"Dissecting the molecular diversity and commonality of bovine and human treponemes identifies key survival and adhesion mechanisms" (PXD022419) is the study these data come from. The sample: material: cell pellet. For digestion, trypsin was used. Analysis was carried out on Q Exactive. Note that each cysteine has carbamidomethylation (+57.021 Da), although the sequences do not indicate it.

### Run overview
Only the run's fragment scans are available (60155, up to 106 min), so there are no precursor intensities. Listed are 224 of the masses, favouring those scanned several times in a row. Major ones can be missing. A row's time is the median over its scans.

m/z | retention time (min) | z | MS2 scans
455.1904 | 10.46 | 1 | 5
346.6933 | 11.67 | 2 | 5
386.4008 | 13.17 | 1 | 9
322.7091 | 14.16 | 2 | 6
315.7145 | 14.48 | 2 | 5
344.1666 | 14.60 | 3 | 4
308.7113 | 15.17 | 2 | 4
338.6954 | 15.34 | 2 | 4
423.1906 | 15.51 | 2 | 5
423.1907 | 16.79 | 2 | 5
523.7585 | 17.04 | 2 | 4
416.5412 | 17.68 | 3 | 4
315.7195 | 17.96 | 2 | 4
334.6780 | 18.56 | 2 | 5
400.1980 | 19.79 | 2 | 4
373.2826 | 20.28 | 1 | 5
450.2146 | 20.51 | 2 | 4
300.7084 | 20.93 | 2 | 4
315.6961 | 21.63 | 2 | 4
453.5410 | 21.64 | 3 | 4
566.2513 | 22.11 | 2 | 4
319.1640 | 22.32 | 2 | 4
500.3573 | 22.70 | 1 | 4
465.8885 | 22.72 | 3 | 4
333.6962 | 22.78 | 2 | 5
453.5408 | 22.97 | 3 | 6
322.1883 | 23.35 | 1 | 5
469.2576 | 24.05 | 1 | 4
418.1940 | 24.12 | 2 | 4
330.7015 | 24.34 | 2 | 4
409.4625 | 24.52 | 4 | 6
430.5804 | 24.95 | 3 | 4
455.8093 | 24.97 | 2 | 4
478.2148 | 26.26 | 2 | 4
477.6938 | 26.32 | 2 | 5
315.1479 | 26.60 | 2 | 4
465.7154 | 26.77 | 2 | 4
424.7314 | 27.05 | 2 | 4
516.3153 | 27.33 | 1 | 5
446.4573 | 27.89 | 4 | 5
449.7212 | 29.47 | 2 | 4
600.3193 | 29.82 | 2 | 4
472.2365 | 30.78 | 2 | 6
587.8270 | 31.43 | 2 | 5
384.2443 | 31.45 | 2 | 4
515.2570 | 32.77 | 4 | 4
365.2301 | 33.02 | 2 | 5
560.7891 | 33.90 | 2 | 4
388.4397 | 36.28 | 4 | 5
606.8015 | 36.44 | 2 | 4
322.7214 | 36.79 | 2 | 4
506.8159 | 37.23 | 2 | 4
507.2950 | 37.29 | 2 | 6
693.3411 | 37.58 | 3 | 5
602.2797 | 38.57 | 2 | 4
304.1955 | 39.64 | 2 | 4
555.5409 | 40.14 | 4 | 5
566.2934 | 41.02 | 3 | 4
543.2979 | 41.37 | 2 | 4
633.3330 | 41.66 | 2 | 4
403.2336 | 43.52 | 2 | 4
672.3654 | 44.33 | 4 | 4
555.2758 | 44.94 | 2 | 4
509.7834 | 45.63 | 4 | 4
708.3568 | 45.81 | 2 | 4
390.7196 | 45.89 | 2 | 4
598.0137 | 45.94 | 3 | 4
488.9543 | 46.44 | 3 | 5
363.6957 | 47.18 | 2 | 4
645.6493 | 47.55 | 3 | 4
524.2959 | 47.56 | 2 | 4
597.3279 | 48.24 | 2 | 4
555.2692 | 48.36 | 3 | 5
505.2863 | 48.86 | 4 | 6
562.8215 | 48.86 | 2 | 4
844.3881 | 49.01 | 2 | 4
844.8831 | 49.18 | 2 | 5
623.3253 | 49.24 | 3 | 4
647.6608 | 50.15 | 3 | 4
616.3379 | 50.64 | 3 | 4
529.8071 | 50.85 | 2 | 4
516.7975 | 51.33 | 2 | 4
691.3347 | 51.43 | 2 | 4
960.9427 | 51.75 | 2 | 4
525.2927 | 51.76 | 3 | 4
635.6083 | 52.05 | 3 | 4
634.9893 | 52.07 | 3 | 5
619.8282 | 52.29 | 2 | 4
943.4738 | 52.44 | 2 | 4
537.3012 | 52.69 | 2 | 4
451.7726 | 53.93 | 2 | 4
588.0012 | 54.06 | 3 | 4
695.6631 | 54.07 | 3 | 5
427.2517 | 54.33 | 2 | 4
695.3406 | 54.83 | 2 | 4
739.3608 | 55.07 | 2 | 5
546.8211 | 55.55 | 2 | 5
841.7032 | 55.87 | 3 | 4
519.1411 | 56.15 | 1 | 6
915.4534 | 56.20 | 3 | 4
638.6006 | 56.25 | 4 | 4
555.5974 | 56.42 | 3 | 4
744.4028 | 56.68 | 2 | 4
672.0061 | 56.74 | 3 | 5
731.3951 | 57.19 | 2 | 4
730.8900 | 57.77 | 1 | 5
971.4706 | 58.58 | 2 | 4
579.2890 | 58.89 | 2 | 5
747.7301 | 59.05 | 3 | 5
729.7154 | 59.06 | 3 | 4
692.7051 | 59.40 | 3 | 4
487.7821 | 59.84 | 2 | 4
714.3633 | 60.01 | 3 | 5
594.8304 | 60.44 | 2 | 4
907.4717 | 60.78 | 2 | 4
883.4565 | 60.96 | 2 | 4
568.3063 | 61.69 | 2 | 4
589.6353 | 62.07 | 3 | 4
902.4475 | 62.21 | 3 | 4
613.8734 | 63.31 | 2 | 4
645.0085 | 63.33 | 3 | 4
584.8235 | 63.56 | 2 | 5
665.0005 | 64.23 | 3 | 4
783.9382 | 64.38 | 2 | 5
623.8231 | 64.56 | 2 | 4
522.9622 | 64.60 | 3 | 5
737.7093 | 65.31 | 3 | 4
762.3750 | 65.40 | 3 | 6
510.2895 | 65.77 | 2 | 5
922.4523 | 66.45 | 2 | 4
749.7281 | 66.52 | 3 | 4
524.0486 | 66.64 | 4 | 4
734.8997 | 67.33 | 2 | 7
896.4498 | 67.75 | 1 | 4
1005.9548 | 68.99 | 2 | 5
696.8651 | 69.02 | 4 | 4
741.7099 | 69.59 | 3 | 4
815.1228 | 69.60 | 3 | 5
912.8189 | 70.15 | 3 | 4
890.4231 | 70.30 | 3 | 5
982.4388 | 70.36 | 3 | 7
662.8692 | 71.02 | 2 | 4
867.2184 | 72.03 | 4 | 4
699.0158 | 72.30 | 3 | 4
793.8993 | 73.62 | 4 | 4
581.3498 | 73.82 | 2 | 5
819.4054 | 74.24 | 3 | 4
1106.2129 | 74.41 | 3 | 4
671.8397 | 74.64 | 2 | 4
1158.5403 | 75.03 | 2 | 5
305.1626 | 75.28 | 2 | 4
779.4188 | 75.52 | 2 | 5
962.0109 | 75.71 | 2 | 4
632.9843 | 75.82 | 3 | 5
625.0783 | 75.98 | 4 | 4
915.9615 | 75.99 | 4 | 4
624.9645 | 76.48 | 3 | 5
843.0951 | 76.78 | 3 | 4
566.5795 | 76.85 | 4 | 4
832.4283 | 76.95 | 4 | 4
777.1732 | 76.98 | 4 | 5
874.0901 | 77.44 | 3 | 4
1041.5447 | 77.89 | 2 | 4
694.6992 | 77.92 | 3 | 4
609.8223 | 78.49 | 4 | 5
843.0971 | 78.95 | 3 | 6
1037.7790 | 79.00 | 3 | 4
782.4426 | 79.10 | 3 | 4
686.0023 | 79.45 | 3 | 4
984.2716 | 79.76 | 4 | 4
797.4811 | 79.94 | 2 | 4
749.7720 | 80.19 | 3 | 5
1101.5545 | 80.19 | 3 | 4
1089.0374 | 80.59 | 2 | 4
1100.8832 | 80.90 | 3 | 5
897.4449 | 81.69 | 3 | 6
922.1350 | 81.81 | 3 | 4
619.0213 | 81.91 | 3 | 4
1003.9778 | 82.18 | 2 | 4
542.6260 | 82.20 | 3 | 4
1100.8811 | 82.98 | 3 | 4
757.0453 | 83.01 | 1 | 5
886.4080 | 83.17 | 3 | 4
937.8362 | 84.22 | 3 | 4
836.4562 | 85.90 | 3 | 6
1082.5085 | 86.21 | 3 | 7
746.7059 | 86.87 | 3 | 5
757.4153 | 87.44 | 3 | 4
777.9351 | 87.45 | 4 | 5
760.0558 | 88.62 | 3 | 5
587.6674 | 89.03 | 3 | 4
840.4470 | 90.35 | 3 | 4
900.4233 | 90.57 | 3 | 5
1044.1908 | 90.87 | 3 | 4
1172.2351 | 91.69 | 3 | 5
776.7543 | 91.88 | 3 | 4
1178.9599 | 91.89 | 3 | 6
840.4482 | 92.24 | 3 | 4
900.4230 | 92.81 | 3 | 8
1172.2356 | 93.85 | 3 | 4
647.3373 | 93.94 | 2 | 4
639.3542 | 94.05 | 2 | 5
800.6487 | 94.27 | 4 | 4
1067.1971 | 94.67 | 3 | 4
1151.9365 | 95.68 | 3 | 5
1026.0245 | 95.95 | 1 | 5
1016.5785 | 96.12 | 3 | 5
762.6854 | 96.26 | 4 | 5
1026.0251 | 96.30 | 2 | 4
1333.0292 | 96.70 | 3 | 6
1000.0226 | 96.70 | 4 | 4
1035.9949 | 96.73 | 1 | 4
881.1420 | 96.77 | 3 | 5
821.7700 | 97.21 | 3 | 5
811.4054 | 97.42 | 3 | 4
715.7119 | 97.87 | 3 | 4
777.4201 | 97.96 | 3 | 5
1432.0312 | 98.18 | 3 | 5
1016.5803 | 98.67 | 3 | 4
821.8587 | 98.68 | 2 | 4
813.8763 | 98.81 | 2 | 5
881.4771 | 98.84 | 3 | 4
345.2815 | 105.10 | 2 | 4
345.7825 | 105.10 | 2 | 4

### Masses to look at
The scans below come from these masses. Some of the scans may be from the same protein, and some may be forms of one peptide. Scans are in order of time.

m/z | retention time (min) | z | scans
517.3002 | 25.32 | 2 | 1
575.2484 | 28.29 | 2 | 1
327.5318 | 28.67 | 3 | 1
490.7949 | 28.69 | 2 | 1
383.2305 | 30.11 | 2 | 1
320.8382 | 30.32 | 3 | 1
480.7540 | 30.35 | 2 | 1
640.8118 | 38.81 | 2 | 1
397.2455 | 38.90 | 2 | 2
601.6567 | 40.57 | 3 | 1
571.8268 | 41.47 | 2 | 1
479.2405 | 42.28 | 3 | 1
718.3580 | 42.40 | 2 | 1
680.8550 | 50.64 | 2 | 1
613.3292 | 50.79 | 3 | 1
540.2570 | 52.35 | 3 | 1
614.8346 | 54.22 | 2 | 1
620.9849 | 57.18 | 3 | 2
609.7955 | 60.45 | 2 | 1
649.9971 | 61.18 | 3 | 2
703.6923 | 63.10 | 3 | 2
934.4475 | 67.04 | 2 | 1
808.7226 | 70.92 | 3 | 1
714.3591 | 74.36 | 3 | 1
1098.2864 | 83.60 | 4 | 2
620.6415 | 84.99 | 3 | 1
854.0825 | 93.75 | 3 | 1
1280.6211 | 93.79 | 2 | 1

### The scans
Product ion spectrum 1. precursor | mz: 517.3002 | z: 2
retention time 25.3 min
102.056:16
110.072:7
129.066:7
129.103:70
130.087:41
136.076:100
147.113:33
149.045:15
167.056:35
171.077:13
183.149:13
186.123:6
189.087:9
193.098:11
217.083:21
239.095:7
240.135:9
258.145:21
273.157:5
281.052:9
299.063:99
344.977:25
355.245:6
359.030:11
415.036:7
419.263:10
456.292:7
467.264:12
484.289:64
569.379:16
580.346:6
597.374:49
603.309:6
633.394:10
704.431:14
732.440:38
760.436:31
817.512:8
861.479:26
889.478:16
Interpreted peaks: 147.113 [y1 +K], 419.263 [y4 +SGK], 633.394 [y6 +TL], 704.431 [y7 +A], 817.512 [y8 +L], 217.083 [b2 +TD], 129.103 [y1-18], 130.087 [y1-17], 189.087 [a2]
Proposed sequence: TDLATLSGKK
Confidence: firm

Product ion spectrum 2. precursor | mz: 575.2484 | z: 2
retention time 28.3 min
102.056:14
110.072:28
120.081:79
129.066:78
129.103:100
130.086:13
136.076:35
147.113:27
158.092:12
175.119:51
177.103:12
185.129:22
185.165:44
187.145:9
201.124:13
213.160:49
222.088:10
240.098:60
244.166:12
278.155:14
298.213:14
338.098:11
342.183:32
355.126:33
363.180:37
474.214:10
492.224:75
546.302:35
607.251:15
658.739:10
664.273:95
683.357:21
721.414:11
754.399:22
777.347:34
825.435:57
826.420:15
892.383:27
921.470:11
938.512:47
Interpreted peaks: 175.119 [y1 +R], 363.180 [y3 +GM], 492.224 [y4 +E], 607.251 [y5 +D], 664.273 [y6 +G], 892.383 [y8 +DL], 158.092 [y1-17], 474.214 [y4-18], 240.098 [b2-18], 355.126 [b3-18], 102.056 [a1]
Proposed sequence: EQDLGDEGMR
Confidence: firm
Probable co-eluting peptide: VLIAAHGNSLR, 2+, precursor 575.84. Ions: 213.160 [b2], 546.302 [y5], 683.357 [y6], 754.399 [y7], 825.435 [y8], 938.512 [y9]

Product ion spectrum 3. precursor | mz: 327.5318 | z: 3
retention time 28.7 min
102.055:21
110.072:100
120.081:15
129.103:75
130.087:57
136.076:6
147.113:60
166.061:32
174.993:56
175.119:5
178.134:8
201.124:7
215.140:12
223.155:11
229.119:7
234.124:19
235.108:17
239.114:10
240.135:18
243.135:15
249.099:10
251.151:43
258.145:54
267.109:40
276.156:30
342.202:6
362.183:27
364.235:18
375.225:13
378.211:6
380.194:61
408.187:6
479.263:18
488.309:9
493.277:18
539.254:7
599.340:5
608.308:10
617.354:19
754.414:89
Interpreted peaks: 147.113 [y1 +K], 276.156 [y2 +E], 375.225 [y3 +V], 488.309 [y4 +L], 617.354 [y5 +E], 754.414 [y6 +H], 364.235 [b3 +LIH], 493.277 [b4 +E], 129.103 [y1-18], 130.087 [y1-17], 258.145 [y2-18], 599.340 [y5-18], 201.124 [int. VE-28], 215.140 [int. EL-28], 223.155 [int. IH-28], 229.119 [int. VE], 239.114 [int. HE-28], 243.135 [int. EL], 249.099 [int. HE-18], 251.151 [int. IH], 267.109 [int. HE], 342.202 [int. ELV], 362.183 [int. IHE-18], 380.194 [int. IHE], 479.263 [int. HELV], 102.055 [E immonium], 110.072 [H immonium]
Proposed sequence: LIHELVEK
Confidence: firm

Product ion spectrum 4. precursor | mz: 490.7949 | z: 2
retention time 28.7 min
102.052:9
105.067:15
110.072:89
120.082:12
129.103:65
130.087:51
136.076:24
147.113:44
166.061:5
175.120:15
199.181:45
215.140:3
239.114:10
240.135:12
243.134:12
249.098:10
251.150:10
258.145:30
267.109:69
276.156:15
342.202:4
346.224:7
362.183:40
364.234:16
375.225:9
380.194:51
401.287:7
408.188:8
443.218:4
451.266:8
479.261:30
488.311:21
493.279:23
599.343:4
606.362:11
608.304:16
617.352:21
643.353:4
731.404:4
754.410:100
The same neutral mass as scan 3, in a different charge state and at about the same time. Shared peaks include scan 3's b3, b4, y1, y2, y3, y4, y5 and y6.
Interpreted peaks: 147.113 [y1 +K], 276.156 [y2 +E], 375.225 [y3 +V], 488.311 [y4 +L], 617.352 [y5 +E], 754.410 [y6 +H], 364.234 [b3 +LIH], 493.279 [b4 +E], 606.362 [b5 +L], 129.103 [y1-18], 130.087 [y1-17], 258.145 [y2-18], 599.343 [y5-18], 346.224 [b3-18], 199.181 [a2], 215.140 [int. EL-28], 239.114 [int. HE-28], 243.134 [int. EL], 249.098 [int. HE-18], 251.150 [int. IH], 267.109 [int. HE], 342.202 [int. ELV], 362.183 [int. IHE-18], 380.194 [int. IHE], 479.261 [int. HELV], 110.072 [H immonium]
Proposed sequence: LIHELVEK
Confidence: firm

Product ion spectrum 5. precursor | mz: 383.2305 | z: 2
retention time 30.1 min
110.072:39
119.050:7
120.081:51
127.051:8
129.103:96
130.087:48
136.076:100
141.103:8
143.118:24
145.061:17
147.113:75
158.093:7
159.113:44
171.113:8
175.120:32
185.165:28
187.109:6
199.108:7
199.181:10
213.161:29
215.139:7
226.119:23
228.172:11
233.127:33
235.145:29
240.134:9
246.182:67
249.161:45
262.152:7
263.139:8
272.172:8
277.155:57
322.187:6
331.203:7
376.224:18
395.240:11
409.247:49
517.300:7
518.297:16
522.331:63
Interpreted peaks: 147.113 [y1 +K], 246.182 [y2 +V], 409.247 [y3 +Y], 522.331 [y4 +L], 145.061 [b2 +GS], 129.103 [y1-18], 130.087 [y1-17], 228.172 [y2-18], 127.051 [b2-18], 226.119 [b3-18], 376.224 [int. VLY], 136.076 [Y immonium]
Proposed sequence: GSVLYVK
Confidence: firm

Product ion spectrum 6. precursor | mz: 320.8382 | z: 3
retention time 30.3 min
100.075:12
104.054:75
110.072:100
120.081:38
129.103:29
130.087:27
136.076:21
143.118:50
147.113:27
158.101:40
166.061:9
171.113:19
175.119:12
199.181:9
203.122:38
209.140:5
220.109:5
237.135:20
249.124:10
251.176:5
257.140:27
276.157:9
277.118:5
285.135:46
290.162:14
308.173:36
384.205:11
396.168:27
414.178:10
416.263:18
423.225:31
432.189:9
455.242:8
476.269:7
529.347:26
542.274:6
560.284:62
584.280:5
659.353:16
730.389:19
Interpreted peaks: 147.113 [y1 +K], 276.157 [y2 +E], 423.225 [y3 +F], 560.284 [y4 +H], 659.353 [y5 +V], 730.389 [y6 +A], 129.103 [y1-18], 130.087 [y1-17], 542.274 [y4-18], 203.122 [a2], 143.118 [int. VA-28], 171.113 [int. VA], 209.140 [int. VH-28], 237.135 [int. VH], 249.124 [int. FE-28], 257.140 [int. HF-28], 277.118 [int. FE], 285.135 [int. HF], 308.173 [int. AVH], 384.205 [int. VHF], 396.168 [int. HFE-18], 414.178 [int. HFE], 455.242 [int. AVHF], 104.054 [M immonium], 110.072 [H immonium], 120.081 [F immonium]
Proposed sequence: MVAVHFEK
Confidence: firm

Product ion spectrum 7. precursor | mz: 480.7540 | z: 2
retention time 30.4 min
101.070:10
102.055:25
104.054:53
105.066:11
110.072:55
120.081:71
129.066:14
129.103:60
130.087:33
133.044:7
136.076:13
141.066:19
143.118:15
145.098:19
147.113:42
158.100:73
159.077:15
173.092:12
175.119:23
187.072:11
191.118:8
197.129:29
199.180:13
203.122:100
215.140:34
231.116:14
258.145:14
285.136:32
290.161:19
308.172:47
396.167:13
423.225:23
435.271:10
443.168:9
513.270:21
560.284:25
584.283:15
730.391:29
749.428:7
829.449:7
The same neutral mass as scan 6, in a different charge state and at about the same time. Recurring here: scan 6's y1, y3, y4 and y6.
Interpreted peaks: 147.113 [y1 +K], 423.225 [y3 +FE], 560.284 [y4 +H], 730.391 [y6 +AV], 231.116 [b2 +MV], 129.103 [y1-18], 130.087 [y1-17], 258.145 [y2-18], 203.122 [a2], 285.136 [int. HF], 308.172 [int. AVH], 102.055 [E immonium], 104.054 [M immonium], 110.072 [H immonium], 120.081 [F immonium]
Proposed sequence: MVAVHFEK
Confidence: firm

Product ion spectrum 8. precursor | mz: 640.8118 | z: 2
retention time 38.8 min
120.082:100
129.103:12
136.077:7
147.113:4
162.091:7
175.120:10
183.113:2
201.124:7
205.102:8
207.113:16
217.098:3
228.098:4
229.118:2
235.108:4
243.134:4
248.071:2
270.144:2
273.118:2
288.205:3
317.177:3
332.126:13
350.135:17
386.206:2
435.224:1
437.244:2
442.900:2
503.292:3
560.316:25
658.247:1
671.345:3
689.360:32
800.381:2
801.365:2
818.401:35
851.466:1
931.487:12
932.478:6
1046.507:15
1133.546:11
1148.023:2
Interpreted peaks: 175.120 [y1 +R], 288.205 [y2 +I], 503.292 [y4 +TN], 560.316 [y5 +G], 689.360 [y6 +E], 818.401 [y7 +E], 931.487 [y8 +L], 1046.507 [y9 +D], 1133.546 [y10 +S], 235.108 [b2 +FS], 350.135 [b3 +D], 671.345 [y6-18], 217.098 [b2-18], 332.126 [b3-18], 207.113 [a2], 201.124 [int. DL-28], 229.118 [int. DL], 243.134 [int. LE], 273.118 [int. GTN], 386.206 [int. GTNI], 120.082 [F immonium]
Proposed sequence: FSDLEEGTNIR
Confidence: firm

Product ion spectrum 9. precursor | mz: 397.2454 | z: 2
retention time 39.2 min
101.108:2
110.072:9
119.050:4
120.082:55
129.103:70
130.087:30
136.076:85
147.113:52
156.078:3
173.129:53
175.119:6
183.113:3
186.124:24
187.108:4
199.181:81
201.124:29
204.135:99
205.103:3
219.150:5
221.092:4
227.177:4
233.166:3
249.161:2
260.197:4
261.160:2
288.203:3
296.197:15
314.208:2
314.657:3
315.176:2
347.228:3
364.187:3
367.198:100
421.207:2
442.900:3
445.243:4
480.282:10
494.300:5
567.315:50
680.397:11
Interpreted peaks: 147.113 [y1 +K], 204.135 [y2 +G], 367.198 [y3 +Y], 480.282 [y4 +L], 567.315 [y5 +S], 680.397 [y6 +I], 227.177 [b2 +II], 314.208 [b3 +S], 129.103 [y1-18], 130.087 [y1-17], 186.124 [y2-18], 187.108 [y2-17], 296.197 [b3-18], 199.181 [a2], 173.129 [int. IS-28], 183.113 [int. IS-18], 201.124 [int. IS], 221.092 [int. YG], 364.187 [int. SLY], 421.207 [int. SLYG], 101.108 [K immonium], 136.076 [Y immonium]
Proposed sequence: IISLYGK
Confidence: firm

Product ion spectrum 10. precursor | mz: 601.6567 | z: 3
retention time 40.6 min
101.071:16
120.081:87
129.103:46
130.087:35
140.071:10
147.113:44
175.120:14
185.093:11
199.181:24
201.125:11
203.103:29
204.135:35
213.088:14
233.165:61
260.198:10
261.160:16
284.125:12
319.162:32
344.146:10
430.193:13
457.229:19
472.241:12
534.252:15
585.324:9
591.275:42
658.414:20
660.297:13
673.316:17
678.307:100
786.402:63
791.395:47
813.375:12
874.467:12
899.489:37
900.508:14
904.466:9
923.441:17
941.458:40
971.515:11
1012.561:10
Interpreted peaks: 147.113 [y1 +K], 204.135 [y2 +G], 319.162 [y3 +D], 534.252 [y5 +SQ], 591.275 [y6 +G], 678.307 [y7 +S], 791.395 [y8 +I], 673.316 [b6], 786.402 [b7 +L], 899.489 [b8 +I], 1012.561 [b9 +I], 129.103 [y1-18], 130.087 [y1-17], 430.193 [y4-17], 660.297 [y7-18], 201.125 [int. IS], 344.146 [int. DDL], 457.229 [int. DDLI], 472.241 [int. KDDL], 101.071 [Q immonium]
Proposed sequence: VSQKDDLIIISGSQDGK
Confidence: firm

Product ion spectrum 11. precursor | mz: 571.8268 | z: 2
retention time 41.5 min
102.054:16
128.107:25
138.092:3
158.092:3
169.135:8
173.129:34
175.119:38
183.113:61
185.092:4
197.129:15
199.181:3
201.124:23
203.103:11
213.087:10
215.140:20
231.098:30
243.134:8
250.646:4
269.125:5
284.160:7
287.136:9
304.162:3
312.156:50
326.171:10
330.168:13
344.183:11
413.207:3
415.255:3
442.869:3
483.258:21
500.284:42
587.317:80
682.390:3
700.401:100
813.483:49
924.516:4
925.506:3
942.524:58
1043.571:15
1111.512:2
Interpreted peaks: 175.119 [y1 +R], 304.162 [y2 +E], 500.284 [y4 +PV], 587.317 [y5 +S], 700.401 [y6 +L], 813.483 [y7 +I], 942.524 [y8 +E], 1043.571 [y9 +T], 201.124 [b2 +VT], 330.168 [b3 +E], 158.092 [y1-17], 287.136 [y2-17], 483.258 [y4-17], 682.390 [y6-18], 924.516 [y8-18], 925.506 [y8-17], 183.113 [b2-18], 312.156 [b3-18], 173.129 [a2], 169.135 [int. PV-28], 185.092 [int. SP], 197.129 [int. PV], 203.103 [int. TE-28], 213.087 [int. TE-18], 215.140 [int. EI-28], 231.098 [int. TE], 243.134 [int. EI], 284.160 [int. SPV], 326.171 [int. PVE], 344.183 [int. TEI], 413.207 [int. SPVE], 102.054 [E immonium]
Proposed sequence: VTEILSPVER
Confidence: firm

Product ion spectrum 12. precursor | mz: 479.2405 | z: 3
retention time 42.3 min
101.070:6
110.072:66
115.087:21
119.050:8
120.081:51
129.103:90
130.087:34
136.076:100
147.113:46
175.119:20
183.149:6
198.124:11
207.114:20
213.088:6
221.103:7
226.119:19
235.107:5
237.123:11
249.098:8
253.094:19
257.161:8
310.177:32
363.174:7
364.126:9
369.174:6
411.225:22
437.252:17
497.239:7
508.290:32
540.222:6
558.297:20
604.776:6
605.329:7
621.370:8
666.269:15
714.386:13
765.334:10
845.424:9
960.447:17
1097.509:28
Interpreted peaks: 147.113 [y1 +K], 310.177 [y2 +Y], 411.225 [y3 +T], 558.297 [y4 +F], 714.386 [y6 +GV], 845.424 [y7 +M], 960.447 [y8 +D], 1097.509 [y9 +H], 129.103 [y1-18], 130.087 [y1-17], 604.776 [y10-17^2], 183.149 [a2], 198.124 [int. PQ-28], 226.119 [int. PQ], 253.094 [int. HD], 666.269 [int. PQHDMG], 101.070 [Q immonium], 110.072 [H immonium], 120.081 [F immonium], 136.076 [Y immonium]
Proposed sequence: LPQHDMGVFTYK
Confidence: firm

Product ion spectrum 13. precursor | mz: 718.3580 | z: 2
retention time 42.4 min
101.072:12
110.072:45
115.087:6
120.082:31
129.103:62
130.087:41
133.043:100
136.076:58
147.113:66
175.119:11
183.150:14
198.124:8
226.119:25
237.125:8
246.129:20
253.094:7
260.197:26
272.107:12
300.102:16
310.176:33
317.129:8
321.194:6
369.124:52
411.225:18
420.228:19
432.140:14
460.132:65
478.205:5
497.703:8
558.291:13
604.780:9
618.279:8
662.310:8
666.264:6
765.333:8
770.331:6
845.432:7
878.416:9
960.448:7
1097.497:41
Same neutral mass as scan 12, at another charge and at about the same time. The peaks in common include scan 12's y1, y2, y3, y4, y7, y8 and y9.
Interpreted peaks: 147.113 [y1 +K], 310.176 [y2 +Y], 411.225 [y3 +T], 558.291 [y4 +F], 845.432 [y7 +MGV], 960.448 [y8 +D], 1097.497 [y9 +H], 878.416 [b8], 129.103 [y1-18], 130.087 [y1-17], 604.780 [y10-17^2], 321.194 [b3-18], 183.150 [a2], 198.124 [int. PQ-28], 226.119 [int. PQ], 253.094 [int. HD], 478.205 [int. PQHD], 666.264 [int. PQHDMG], 101.072 [Q immonium], 110.072 [H immonium], 120.082 [F immonium], 136.076 [Y immonium]
Proposed sequence: LPQHDMGVFTYK
Confidence: firm

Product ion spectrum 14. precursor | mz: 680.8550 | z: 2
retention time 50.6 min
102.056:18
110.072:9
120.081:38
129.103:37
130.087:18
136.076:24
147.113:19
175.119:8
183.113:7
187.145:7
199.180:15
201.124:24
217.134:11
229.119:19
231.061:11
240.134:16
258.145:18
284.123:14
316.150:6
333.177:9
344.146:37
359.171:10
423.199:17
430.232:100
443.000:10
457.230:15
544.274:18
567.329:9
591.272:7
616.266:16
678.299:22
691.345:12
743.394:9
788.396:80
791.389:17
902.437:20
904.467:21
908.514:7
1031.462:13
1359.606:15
Against scan 10, the neutral mass is about 442.25 Da lighter. The peaks in common include that scan's y1, y6, y7 and y8. Shifted by that mass: scan 10's b6 to 231.061 (b2 here), b7 to 344.146 (b3 here), b8 to 457.230 (b4 here).
Interpreted peaks: 147.113 [y1 +K], 591.272 [y6], 678.299 [y7 +S], 791.389 [y8 +I], 904.467 [y9 +I], 231.061 [b2 +DD], 344.146 [b3 +L], 457.230 [b4 +I], 129.103 [y1-18], 130.087 [y1-17], 316.150 [a3], 240.134 [int. ISG-18], 258.145 [int. ISG]
Proposed sequence: DDLIIISGSQDGK
Confidence: firm
Probable co-eluting peptide: LPNNKLVEVENPFNPGEK, 3+, precursor 680.03. Ions: 333.177 [y3], 430.232 [y4], 544.274 [y5], 691.345 [y6], 788.396 [y7], 902.437 [y8], 908.514 [b8]

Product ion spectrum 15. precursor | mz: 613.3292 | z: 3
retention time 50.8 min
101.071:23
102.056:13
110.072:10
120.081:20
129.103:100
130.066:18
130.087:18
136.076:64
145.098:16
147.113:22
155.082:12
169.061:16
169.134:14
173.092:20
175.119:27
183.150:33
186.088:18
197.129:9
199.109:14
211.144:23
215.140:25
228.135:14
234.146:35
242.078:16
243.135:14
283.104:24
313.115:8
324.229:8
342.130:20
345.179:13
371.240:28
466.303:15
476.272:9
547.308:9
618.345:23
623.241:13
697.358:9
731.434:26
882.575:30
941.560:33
Interpreted peaks: 147.113 [y1 +K], 234.146 [y2 +S], 476.272 [y4 +LE], 547.308 [y5 +A], 618.345 [y6 +A], 731.434 [y7 +I], 941.560 [y9 +PI], 186.088 [b2 +QG], 129.103 [y1-18], 130.087 [y1-17], 345.179 [y3-18], 173.092 [y3-18^2], 169.061 [b2-17], 283.104 [b3-17], 623.241 [b6-18], 101.071 [a1], 324.229 [int. PII], 342.130 [int. PED], 466.303 [int. PIIAA], 102.056 [E immonium]
Proposed sequence: QGNPEDAGKPIIAALESK
Confidence: good

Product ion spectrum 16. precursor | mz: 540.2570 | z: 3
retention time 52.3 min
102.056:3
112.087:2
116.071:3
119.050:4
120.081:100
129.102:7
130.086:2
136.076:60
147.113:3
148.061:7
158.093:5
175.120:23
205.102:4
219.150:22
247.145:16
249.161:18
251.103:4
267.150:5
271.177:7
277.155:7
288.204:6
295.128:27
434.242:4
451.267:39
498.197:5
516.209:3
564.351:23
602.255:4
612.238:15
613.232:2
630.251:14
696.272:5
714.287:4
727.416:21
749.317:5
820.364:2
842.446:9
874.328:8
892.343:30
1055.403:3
Interpreted peaks: 175.120 [y1 +R], 288.204 [y2 +L], 451.267 [y3 +Y], 564.351 [y4 +I], 727.416 [y5 +Y], 842.446 [y6 +D], 516.209 [b4], 630.251 [b5 +N], 892.343 [b7 +FD], 1055.403 [b8 +Y], 158.093 [y1-17], 271.177 [y2-17], 434.242 [y3-17], 498.197 [b4-18], 612.238 [b5-18], 613.232 [b5-17], 874.328 [b7-18], 102.056 [a1], 602.255 [a5], 249.161 [int. YI-28], 277.155 [int. YI], 112.087 [R-17 immonium], 120.081 [F immonium], 136.076 [Y immonium]
Proposed sequence: EDRDNFDYIYLR
Confidence: firm

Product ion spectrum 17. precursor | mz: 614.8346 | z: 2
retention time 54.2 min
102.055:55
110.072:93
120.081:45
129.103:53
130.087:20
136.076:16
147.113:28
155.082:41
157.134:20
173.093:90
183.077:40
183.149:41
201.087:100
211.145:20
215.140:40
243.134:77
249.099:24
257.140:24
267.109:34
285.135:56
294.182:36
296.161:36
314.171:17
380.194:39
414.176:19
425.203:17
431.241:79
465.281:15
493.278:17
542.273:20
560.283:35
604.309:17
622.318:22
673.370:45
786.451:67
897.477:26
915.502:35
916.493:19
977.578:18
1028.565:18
Interpreted peaks: 147.113 [y1 +K], 294.182 [y2 +F], 431.241 [y3 +H], 560.283 [y4 +E], 673.370 [y5 +L], 786.451 [y6 +L], 915.502 [y7 +E], 201.087 [b2 +EA], 314.171 [b3 +L], 129.103 [y1-18], 130.087 [y1-17], 542.273 [y4-18], 897.477 [y7-18], 183.077 [b2-18], 296.161 [b3-18], 425.203 [b4-18], 102.055 [a1], 173.093 [a2], 215.140 [int. LE-28], 243.134 [int. LE], 249.099 [int. EH-18], 257.140 [int. HF-28], 267.109 [int. EH], 285.135 [int. HF], 380.194 [int. LEH], 414.176 [int. EHF], 493.278 [int. LLEH], 110.072 [H immonium], 120.081 [F immonium]
Proposed sequence: EALELLEHFK
Confidence: firm

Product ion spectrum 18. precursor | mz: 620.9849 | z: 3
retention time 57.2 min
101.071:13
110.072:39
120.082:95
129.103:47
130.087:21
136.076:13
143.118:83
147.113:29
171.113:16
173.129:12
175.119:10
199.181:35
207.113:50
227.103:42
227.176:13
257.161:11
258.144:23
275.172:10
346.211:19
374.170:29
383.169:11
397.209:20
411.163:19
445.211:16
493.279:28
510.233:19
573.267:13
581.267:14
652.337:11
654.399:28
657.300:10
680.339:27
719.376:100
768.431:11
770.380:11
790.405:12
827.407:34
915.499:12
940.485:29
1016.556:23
Interpreted peaks: 147.113 [y1 +K], 275.172 [y2 +Q], 346.211 [y3 +A], 493.279 [y4 +F], 719.376 [y6 +PE], 790.405 [y7 +A], 171.113 [b2 +GL], 258.144 [b3 +S], 581.267 [b6 +GEH], 680.339 [b7 +V], 827.407 [b8 +F], 940.485 [b9 +L], 129.103 [y1-18], 130.087 [y1-17], 257.161 [y2-18], 143.118 [a2], 227.103 [int. PE], 374.170 [int. PEF], 411.163 [int. SGEH], 445.211 [int. APEF], 573.267 [int. PEFAQ], 101.071 [Q immonium], 110.072 [H immonium], 120.082 [F immonium]
Proposed sequence: GLSGEHVFLMAPEFAQK
Confidence: firm

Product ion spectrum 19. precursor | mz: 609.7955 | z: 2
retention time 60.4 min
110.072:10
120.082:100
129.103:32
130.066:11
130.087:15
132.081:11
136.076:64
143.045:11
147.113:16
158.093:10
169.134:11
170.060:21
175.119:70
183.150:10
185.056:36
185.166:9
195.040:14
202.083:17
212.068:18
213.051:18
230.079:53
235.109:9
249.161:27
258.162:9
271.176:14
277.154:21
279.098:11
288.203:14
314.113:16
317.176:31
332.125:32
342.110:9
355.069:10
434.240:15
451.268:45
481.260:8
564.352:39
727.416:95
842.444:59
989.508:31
Against scan 16, this peptide measures about 400.17 Da lighter. Shared peaks include that scan's y1, y2, y3, y4, y5 and y6. Shifted by that mass: that scan's b5 to 230.079 (b2 here).
Interpreted peaks: 175.119 [y1 +R], 288.203 [y2 +L], 451.268 [y3 +Y], 564.352 [y4 +I], 727.416 [y5 +Y], 842.444 [y6 +D], 989.508 [y7 +F], 230.079 [b2 +DN], 158.093 [y1-17], 271.176 [y2-17], 434.240 [y3-17], 212.068 [b2-18], 213.051 [b2-17], 202.083 [a2], 249.161 [int. YI-28], 277.154 [int. YI], 279.098 [int. DY], 120.082 [F immonium], 136.076 [Y immonium]
Proposed sequence: DNFDYIYLR
Confidence: firm

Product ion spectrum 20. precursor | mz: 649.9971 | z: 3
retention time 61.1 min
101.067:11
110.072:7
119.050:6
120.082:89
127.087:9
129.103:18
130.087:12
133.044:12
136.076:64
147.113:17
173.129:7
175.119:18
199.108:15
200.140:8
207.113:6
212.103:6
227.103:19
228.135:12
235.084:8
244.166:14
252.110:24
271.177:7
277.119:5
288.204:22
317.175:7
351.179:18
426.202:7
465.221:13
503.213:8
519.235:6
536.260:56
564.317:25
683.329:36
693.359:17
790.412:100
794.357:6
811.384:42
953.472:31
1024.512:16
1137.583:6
Interpreted peaks: 175.119 [y1 +R], 288.204 [y2 +L], 564.317 [y4 +FE], 693.359 [y5 +E], 790.412 [y6 +P], 953.472 [y7 +Y], 1024.512 [y8 +A], 252.110 [b2 +NH], 351.179 [b3 +V], 465.221 [b4 +N], 536.260 [b5 +A], 683.329 [b6 +F], 811.384 [b7 +Q], 271.177 [y2-17], 235.084 [b2-17], 519.235 [b5-17], 794.357 [b7-17], 199.108 [int. PE-28], 227.103 [int. PE], 277.119 [int. EF], 503.213 [int. PEFE], 110.072 [H immonium], 120.082 [F immonium], 136.076 [Y immonium]
Proposed sequence: NHVNAFQLAYPEFELR
Confidence: firm

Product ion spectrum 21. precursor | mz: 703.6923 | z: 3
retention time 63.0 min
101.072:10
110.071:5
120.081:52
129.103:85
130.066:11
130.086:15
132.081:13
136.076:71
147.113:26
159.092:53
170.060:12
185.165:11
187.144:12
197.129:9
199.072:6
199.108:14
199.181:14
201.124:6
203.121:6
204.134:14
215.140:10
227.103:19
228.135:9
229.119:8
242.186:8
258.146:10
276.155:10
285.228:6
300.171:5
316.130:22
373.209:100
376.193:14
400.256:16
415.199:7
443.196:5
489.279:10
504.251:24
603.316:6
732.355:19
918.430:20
Interpreted peaks: 147.113 [y1 +K], 276.155 [y2 +E], 373.209 [y3 +P], 504.251 [y4 +M], 603.316 [y5 +V], 732.355 [y6 +E], 918.430 [y7 +W], 242.186 [b2 +IK], 129.103 [y1-18], 130.086 [y1-17], 258.146 [y2-18], 130.066 [y2-17^2], 187.144 [int. TL-28], 197.129 [int. TL-18], 199.108 [int. PE-28], 201.124 [int. ID-28], 215.140 [int. TL], 227.103 [int. PE], 229.119 [int. ID], 300.171 [int. LW], 316.130 [int. WE], 415.199 [int. WEV], 101.072 [Q immonium], 136.076 [Y immonium], 159.092 [W immonium]
Proposed sequence: IKIDDTQYTLWEVMPEK
Confidence: firm

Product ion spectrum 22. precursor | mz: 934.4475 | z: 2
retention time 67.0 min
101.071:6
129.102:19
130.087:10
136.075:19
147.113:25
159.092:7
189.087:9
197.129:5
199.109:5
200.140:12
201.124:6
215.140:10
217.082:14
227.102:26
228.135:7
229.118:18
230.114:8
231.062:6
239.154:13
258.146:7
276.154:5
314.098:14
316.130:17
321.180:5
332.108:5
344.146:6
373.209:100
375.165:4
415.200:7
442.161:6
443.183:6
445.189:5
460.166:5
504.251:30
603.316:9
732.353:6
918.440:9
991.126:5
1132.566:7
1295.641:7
Compared with scan 21, this peptide measures about 241.17 Da lighter. The peaks in common include that scan's y1, y2, y3, y4, y5, y6 and y7.
Interpreted peaks: 147.113 [y1 +K], 276.154 [y2 +E], 373.209 [y3 +P], 504.251 [y4 +M], 603.316 [y5 +V], 732.353 [y6 +E], 918.440 [y7 +W], 1132.566 [y9 +TL], 1295.641 [y10 +Y], 229.118 [b2 +ID], 344.146 [b3 +D], 445.189 [b4 +T], 129.102 [y1-18], 130.087 [y1-17], 258.146 [y2-18], 201.124 [a2], 189.087 [int. DT-28], 197.129 [int. TL-18], 199.109 [int. PE-28], 215.140 [int. TL], 217.082 [int. DT], 227.102 [int. PE], 230.114 [int. TQ], 231.062 [int. DD], 314.098 [int. DDT-18], 316.130 [int. WE], 332.108 [int. DDT], 415.200 [int. WEV], 460.166 [int. DDTQ], 101.071 [Q immonium], 136.075 [Y immonium], 159.092 [W immonium]
Proposed sequence: IDDTQYTLWEVMPEK
Confidence: firm

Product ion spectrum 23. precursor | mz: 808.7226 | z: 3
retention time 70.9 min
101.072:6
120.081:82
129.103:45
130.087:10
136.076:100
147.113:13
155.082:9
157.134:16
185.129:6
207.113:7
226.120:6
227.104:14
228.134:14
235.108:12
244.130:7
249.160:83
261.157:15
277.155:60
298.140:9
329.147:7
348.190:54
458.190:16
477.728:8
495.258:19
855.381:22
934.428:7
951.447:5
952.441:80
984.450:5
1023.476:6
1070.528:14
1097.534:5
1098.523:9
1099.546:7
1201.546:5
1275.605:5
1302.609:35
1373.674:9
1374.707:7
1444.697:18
Interpreted peaks: none
Proposed sequence: no confident match

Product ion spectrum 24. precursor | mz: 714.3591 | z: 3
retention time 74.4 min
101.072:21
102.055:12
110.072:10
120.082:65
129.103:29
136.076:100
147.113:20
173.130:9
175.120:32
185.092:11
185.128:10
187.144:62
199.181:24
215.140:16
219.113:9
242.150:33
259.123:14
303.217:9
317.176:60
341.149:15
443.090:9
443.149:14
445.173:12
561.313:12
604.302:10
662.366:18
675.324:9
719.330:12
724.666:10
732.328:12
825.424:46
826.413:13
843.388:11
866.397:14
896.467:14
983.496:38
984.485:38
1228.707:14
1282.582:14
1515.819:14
Interpreted peaks: 175.120 [y1 +R], 561.313 [y4 +SLW], 662.366 [y5 +T], 825.424 [y6 +Y], 896.467 [y7 +A], 983.496 [y8 +S], 215.140 [b2 +TI], 843.388 [b7-18], 187.144 [a2], 445.173 [int. WEE], 102.055 [E immonium], 136.076 [Y immonium]
Proposed sequence: TIWEETTPSISAYTSLWR
Confidence: good

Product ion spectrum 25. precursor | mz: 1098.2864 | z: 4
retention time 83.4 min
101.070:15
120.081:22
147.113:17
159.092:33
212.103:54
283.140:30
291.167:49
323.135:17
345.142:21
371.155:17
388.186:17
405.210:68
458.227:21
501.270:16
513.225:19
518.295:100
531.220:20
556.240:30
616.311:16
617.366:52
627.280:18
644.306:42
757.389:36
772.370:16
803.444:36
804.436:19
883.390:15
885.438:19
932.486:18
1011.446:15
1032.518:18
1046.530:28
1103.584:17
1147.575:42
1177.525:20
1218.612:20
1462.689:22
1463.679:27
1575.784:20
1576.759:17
Interpreted peaks: 147.113 [y1 +K], 291.167 [y3 +GS], 405.210 [y4 +N], 518.295 [y5 +L], 617.366 [y6 +V], 803.444 [y7 +W], 932.486 [y8 +E], 1046.530 [y9 +N], 1147.575 [y10 +T], 1218.612 [y11 +A], 1462.689 [y13 +DE], 458.227 [b5], 644.306 [b6 +W], 757.389 [b7 +I], 1032.518 [b10 +GAF], 388.186 [y4-17], 501.270 [y5-17], 616.311 [a6], 212.103 [int. PN], 283.140 [int. PNA], 345.142 [int. TNE], 531.220 [int. TNEW], 556.240 [int. PNAGTD], 101.070 [Q immonium], 120.081 [F immonium], 159.092 [W immonium]
Proposed sequence: LASGEWIGAFGLTEPNAGTDAAGQQTTAVLDEATNEWVLNGSK
Confidence: good

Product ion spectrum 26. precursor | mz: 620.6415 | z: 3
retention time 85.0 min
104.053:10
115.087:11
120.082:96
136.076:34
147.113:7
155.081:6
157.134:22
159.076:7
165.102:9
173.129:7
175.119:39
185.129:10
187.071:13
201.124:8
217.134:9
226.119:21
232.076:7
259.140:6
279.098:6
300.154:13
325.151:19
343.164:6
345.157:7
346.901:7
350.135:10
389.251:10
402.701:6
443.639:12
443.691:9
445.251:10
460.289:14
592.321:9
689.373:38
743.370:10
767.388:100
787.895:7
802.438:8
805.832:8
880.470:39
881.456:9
Interpreted peaks: 175.119 [y1 +R], 389.251 [y3 +LT], 460.289 [y4 +A], 767.388 [y6 +FC], 880.470 [y7 +L], 185.129 [b2 +LA], 300.154 [b3 +D], 259.140 [y2-17], 157.134 [a2], 159.076 [int. AD-28], 173.129 [int. SL-28], 187.071 [int. AD], 201.124 [int. SL], 232.076 [int. CA], 279.098 [int. YD], 345.157 [int. CAL], 350.135 [int. DAY], 445.251 [int. MSLL], 104.053 [M immonium], 120.082 [F immonium], 136.076 [Y immonium]
Proposed sequence: LADAYDMSLLFCALTR
Confidence: good

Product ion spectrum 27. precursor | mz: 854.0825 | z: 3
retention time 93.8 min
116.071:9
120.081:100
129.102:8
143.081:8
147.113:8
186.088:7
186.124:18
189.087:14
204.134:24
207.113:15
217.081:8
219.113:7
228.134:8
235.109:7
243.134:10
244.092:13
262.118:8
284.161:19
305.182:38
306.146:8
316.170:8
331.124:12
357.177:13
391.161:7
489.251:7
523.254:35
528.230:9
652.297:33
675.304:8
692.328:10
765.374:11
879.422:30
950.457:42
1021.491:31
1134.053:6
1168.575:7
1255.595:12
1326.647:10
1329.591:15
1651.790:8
Interpreted peaks: 147.113 [y1 +K], 204.134 [y2 +G], 305.182 [y3 +T], 523.254 [y5 +SM], 652.297 [y6 +E], 765.374 [y7 +L], 879.422 [y8 +N], 950.457 [y9 +A], 1168.575 [y11 +FA], 1255.595 [y12 +S], 1326.647 [y13 +A], 189.087 [b2 +ST], 692.328 [b6], 1021.491 [b9 +LSE], 129.102 [y1-18], 186.124 [y2-18], 284.161 [b3-18], 528.230 [b5-17], 675.304 [b6-17], 143.081 [int. AA], 186.088 [int. AN], 207.113 [int. SF-28], 217.081 [int. SE], 219.113 [int. FA], 228.134 [int. NL], 235.109 [int. SF], 243.134 [int. LE], 244.092 [int. EN], 262.118 [int. NF], 306.146 [int. ASF], 331.124 [int. SEN], 357.177 [int. LEN], 391.161 [int. ENF], 120.081 [F immonium]
Proposed sequence: STLENFLSENVASFAANLESMTGK
Confidence: firm

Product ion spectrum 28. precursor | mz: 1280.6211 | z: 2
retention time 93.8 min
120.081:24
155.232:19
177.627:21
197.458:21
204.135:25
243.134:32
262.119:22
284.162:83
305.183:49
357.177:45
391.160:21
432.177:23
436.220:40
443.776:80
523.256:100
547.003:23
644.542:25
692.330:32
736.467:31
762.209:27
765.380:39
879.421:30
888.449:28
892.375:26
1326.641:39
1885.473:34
Same neutral mass as scan 27, at another charge and at about the same time. Recurring here: scan 27's b6, y2, y3, y5, y7, y8 and y13.
Interpreted peaks: 204.135 [y2 +GK], 305.183 [y3 +T], 436.220 [y4 +M], 523.256 [y5 +S], 765.380 [y7 +LE], 879.421 [y8 +N], 1326.641 [y13], 692.330 [b6], 284.162 [b3-18], 243.134 [int. LE], 262.119 [int. NF], 357.177 [int. LEN], 391.160 [int. ENF], 120.081 [F immonium]
Proposed sequence: STLENFLSENVASFAANLESMTGK
Confidence: good

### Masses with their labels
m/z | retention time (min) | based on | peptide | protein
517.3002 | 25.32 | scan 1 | TDLATLSGKK | DUF2156 domain-containing protein (A0A0B7GVK1)
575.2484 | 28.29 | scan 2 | EQDLGDEGMR | DUF2156 domain-containing protein (A0A0B7GVK1)
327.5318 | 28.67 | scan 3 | LIHELVEK | fliN
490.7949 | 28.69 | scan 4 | LIHELVEK | fliN
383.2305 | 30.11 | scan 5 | GSVLYVK | DUF2156 domain-containing protein (A0A0B7GVK1)
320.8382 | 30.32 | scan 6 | MVAVHFEK | DUF2156 domain-containing protein (A0A0B7GVK1)
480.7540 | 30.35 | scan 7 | MVAVHFEK | DUF2156 domain-containing protein (A0A0B7GVK1)
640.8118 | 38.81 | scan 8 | FSDLEEGTNIR | Transglutaminase-like domain-containing protein (A0AAE6IRW0)
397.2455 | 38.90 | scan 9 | IISLYGK | Transglutaminase-like domain-containing protein (A0AAE6IRW0)
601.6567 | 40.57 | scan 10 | VSQKDDLIIISGSQDGK | DUF2156 domain-containing protein (A0A0B7GVK1)
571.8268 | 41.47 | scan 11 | VTEILSPVER | fliN
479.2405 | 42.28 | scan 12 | LPQHDMGVFTYK | fliN
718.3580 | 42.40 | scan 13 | LPQHDMGVFTYK | fliN
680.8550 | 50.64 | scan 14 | DDLIIISGSQDGK | DUF2156 domain-containing protein (A0A0B7GVK1)
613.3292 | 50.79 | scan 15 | QGNPEDAGKPIIAALESK | Transglutaminase-like domain-containing protein (A0AAE6IRW0)
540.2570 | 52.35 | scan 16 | EDRDNFDYIYLR | DUF2156 domain-containing protein (A0A0B7GVK1)
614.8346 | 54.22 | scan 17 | EALELLEHFK | DUF2156 domain-containing protein (A0A0B7GVK1)
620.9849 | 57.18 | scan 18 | GLSGEHVFLMAPEFAQK | fliN
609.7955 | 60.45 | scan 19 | DNFDYIYLR | DUF2156 domain-containing protein (A0A0B7GVK1)
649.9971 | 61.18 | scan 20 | NHVNAFQLAYPEFELR | DUF2156 domain-containing protein (A0A0B7GVK1)
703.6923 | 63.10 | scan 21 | IKIDDTQYTLWEVMPEK | fliN
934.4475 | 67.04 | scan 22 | IDDTQYTLWEVMPEK | fliN
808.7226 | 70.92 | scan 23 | not assigned | -
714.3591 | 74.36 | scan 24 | TIWEETTPSISAYTSLWR | Transglutaminase-like domain-containing protein (A0AAE6IRW0)
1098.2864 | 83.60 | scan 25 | LASGEWIGAFGLTEPNAGTDAAGQQTTAVLDEATNEWVLNGSK | -
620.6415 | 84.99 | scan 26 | LADAYDMSLLFCALTR | Transglutaminase-like domain-containing protein (A0AAE6IRW0)
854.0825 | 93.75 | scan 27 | STLENFLSENVASFAANLESMTGK | fliN
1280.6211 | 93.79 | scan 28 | STLENFLSENVASFAANLESMTGK | fliN

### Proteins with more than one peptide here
- Scans 1, 2, 5, 6, 7, 10, 14, 16, 17, 19 and 20: 10 peptides of DUF2156 domain-containing protein (FUT82_09750, A0A0B7GVK1, Treponema phagedenis). These scans cover residues 51-67, 116-137, 143-158, 192-201, 204-210, 227-234 and 264-273 of its 293 residues.
- Scans 3, 4, 11, 12, 13, 18, 21, 22, 27 and 28: 7 peptides of Flagellar motor switch protein FliN (fliN, A0A0B7H0B5, Treponema phagedenis). These scans cover residues 40-63, 98-114, 175-211 and 364-373 of its 377 residues.
- Scans 8, 9, 15, 24 and 26: 5 peptides of Transglutaminase-like domain-containing protein (FUT82_03950, A0AAE6IRW0, Treponema phagedenis). These scans cover residues 155-161, 314-324, 406-439 and 536-553 of its 561 residues.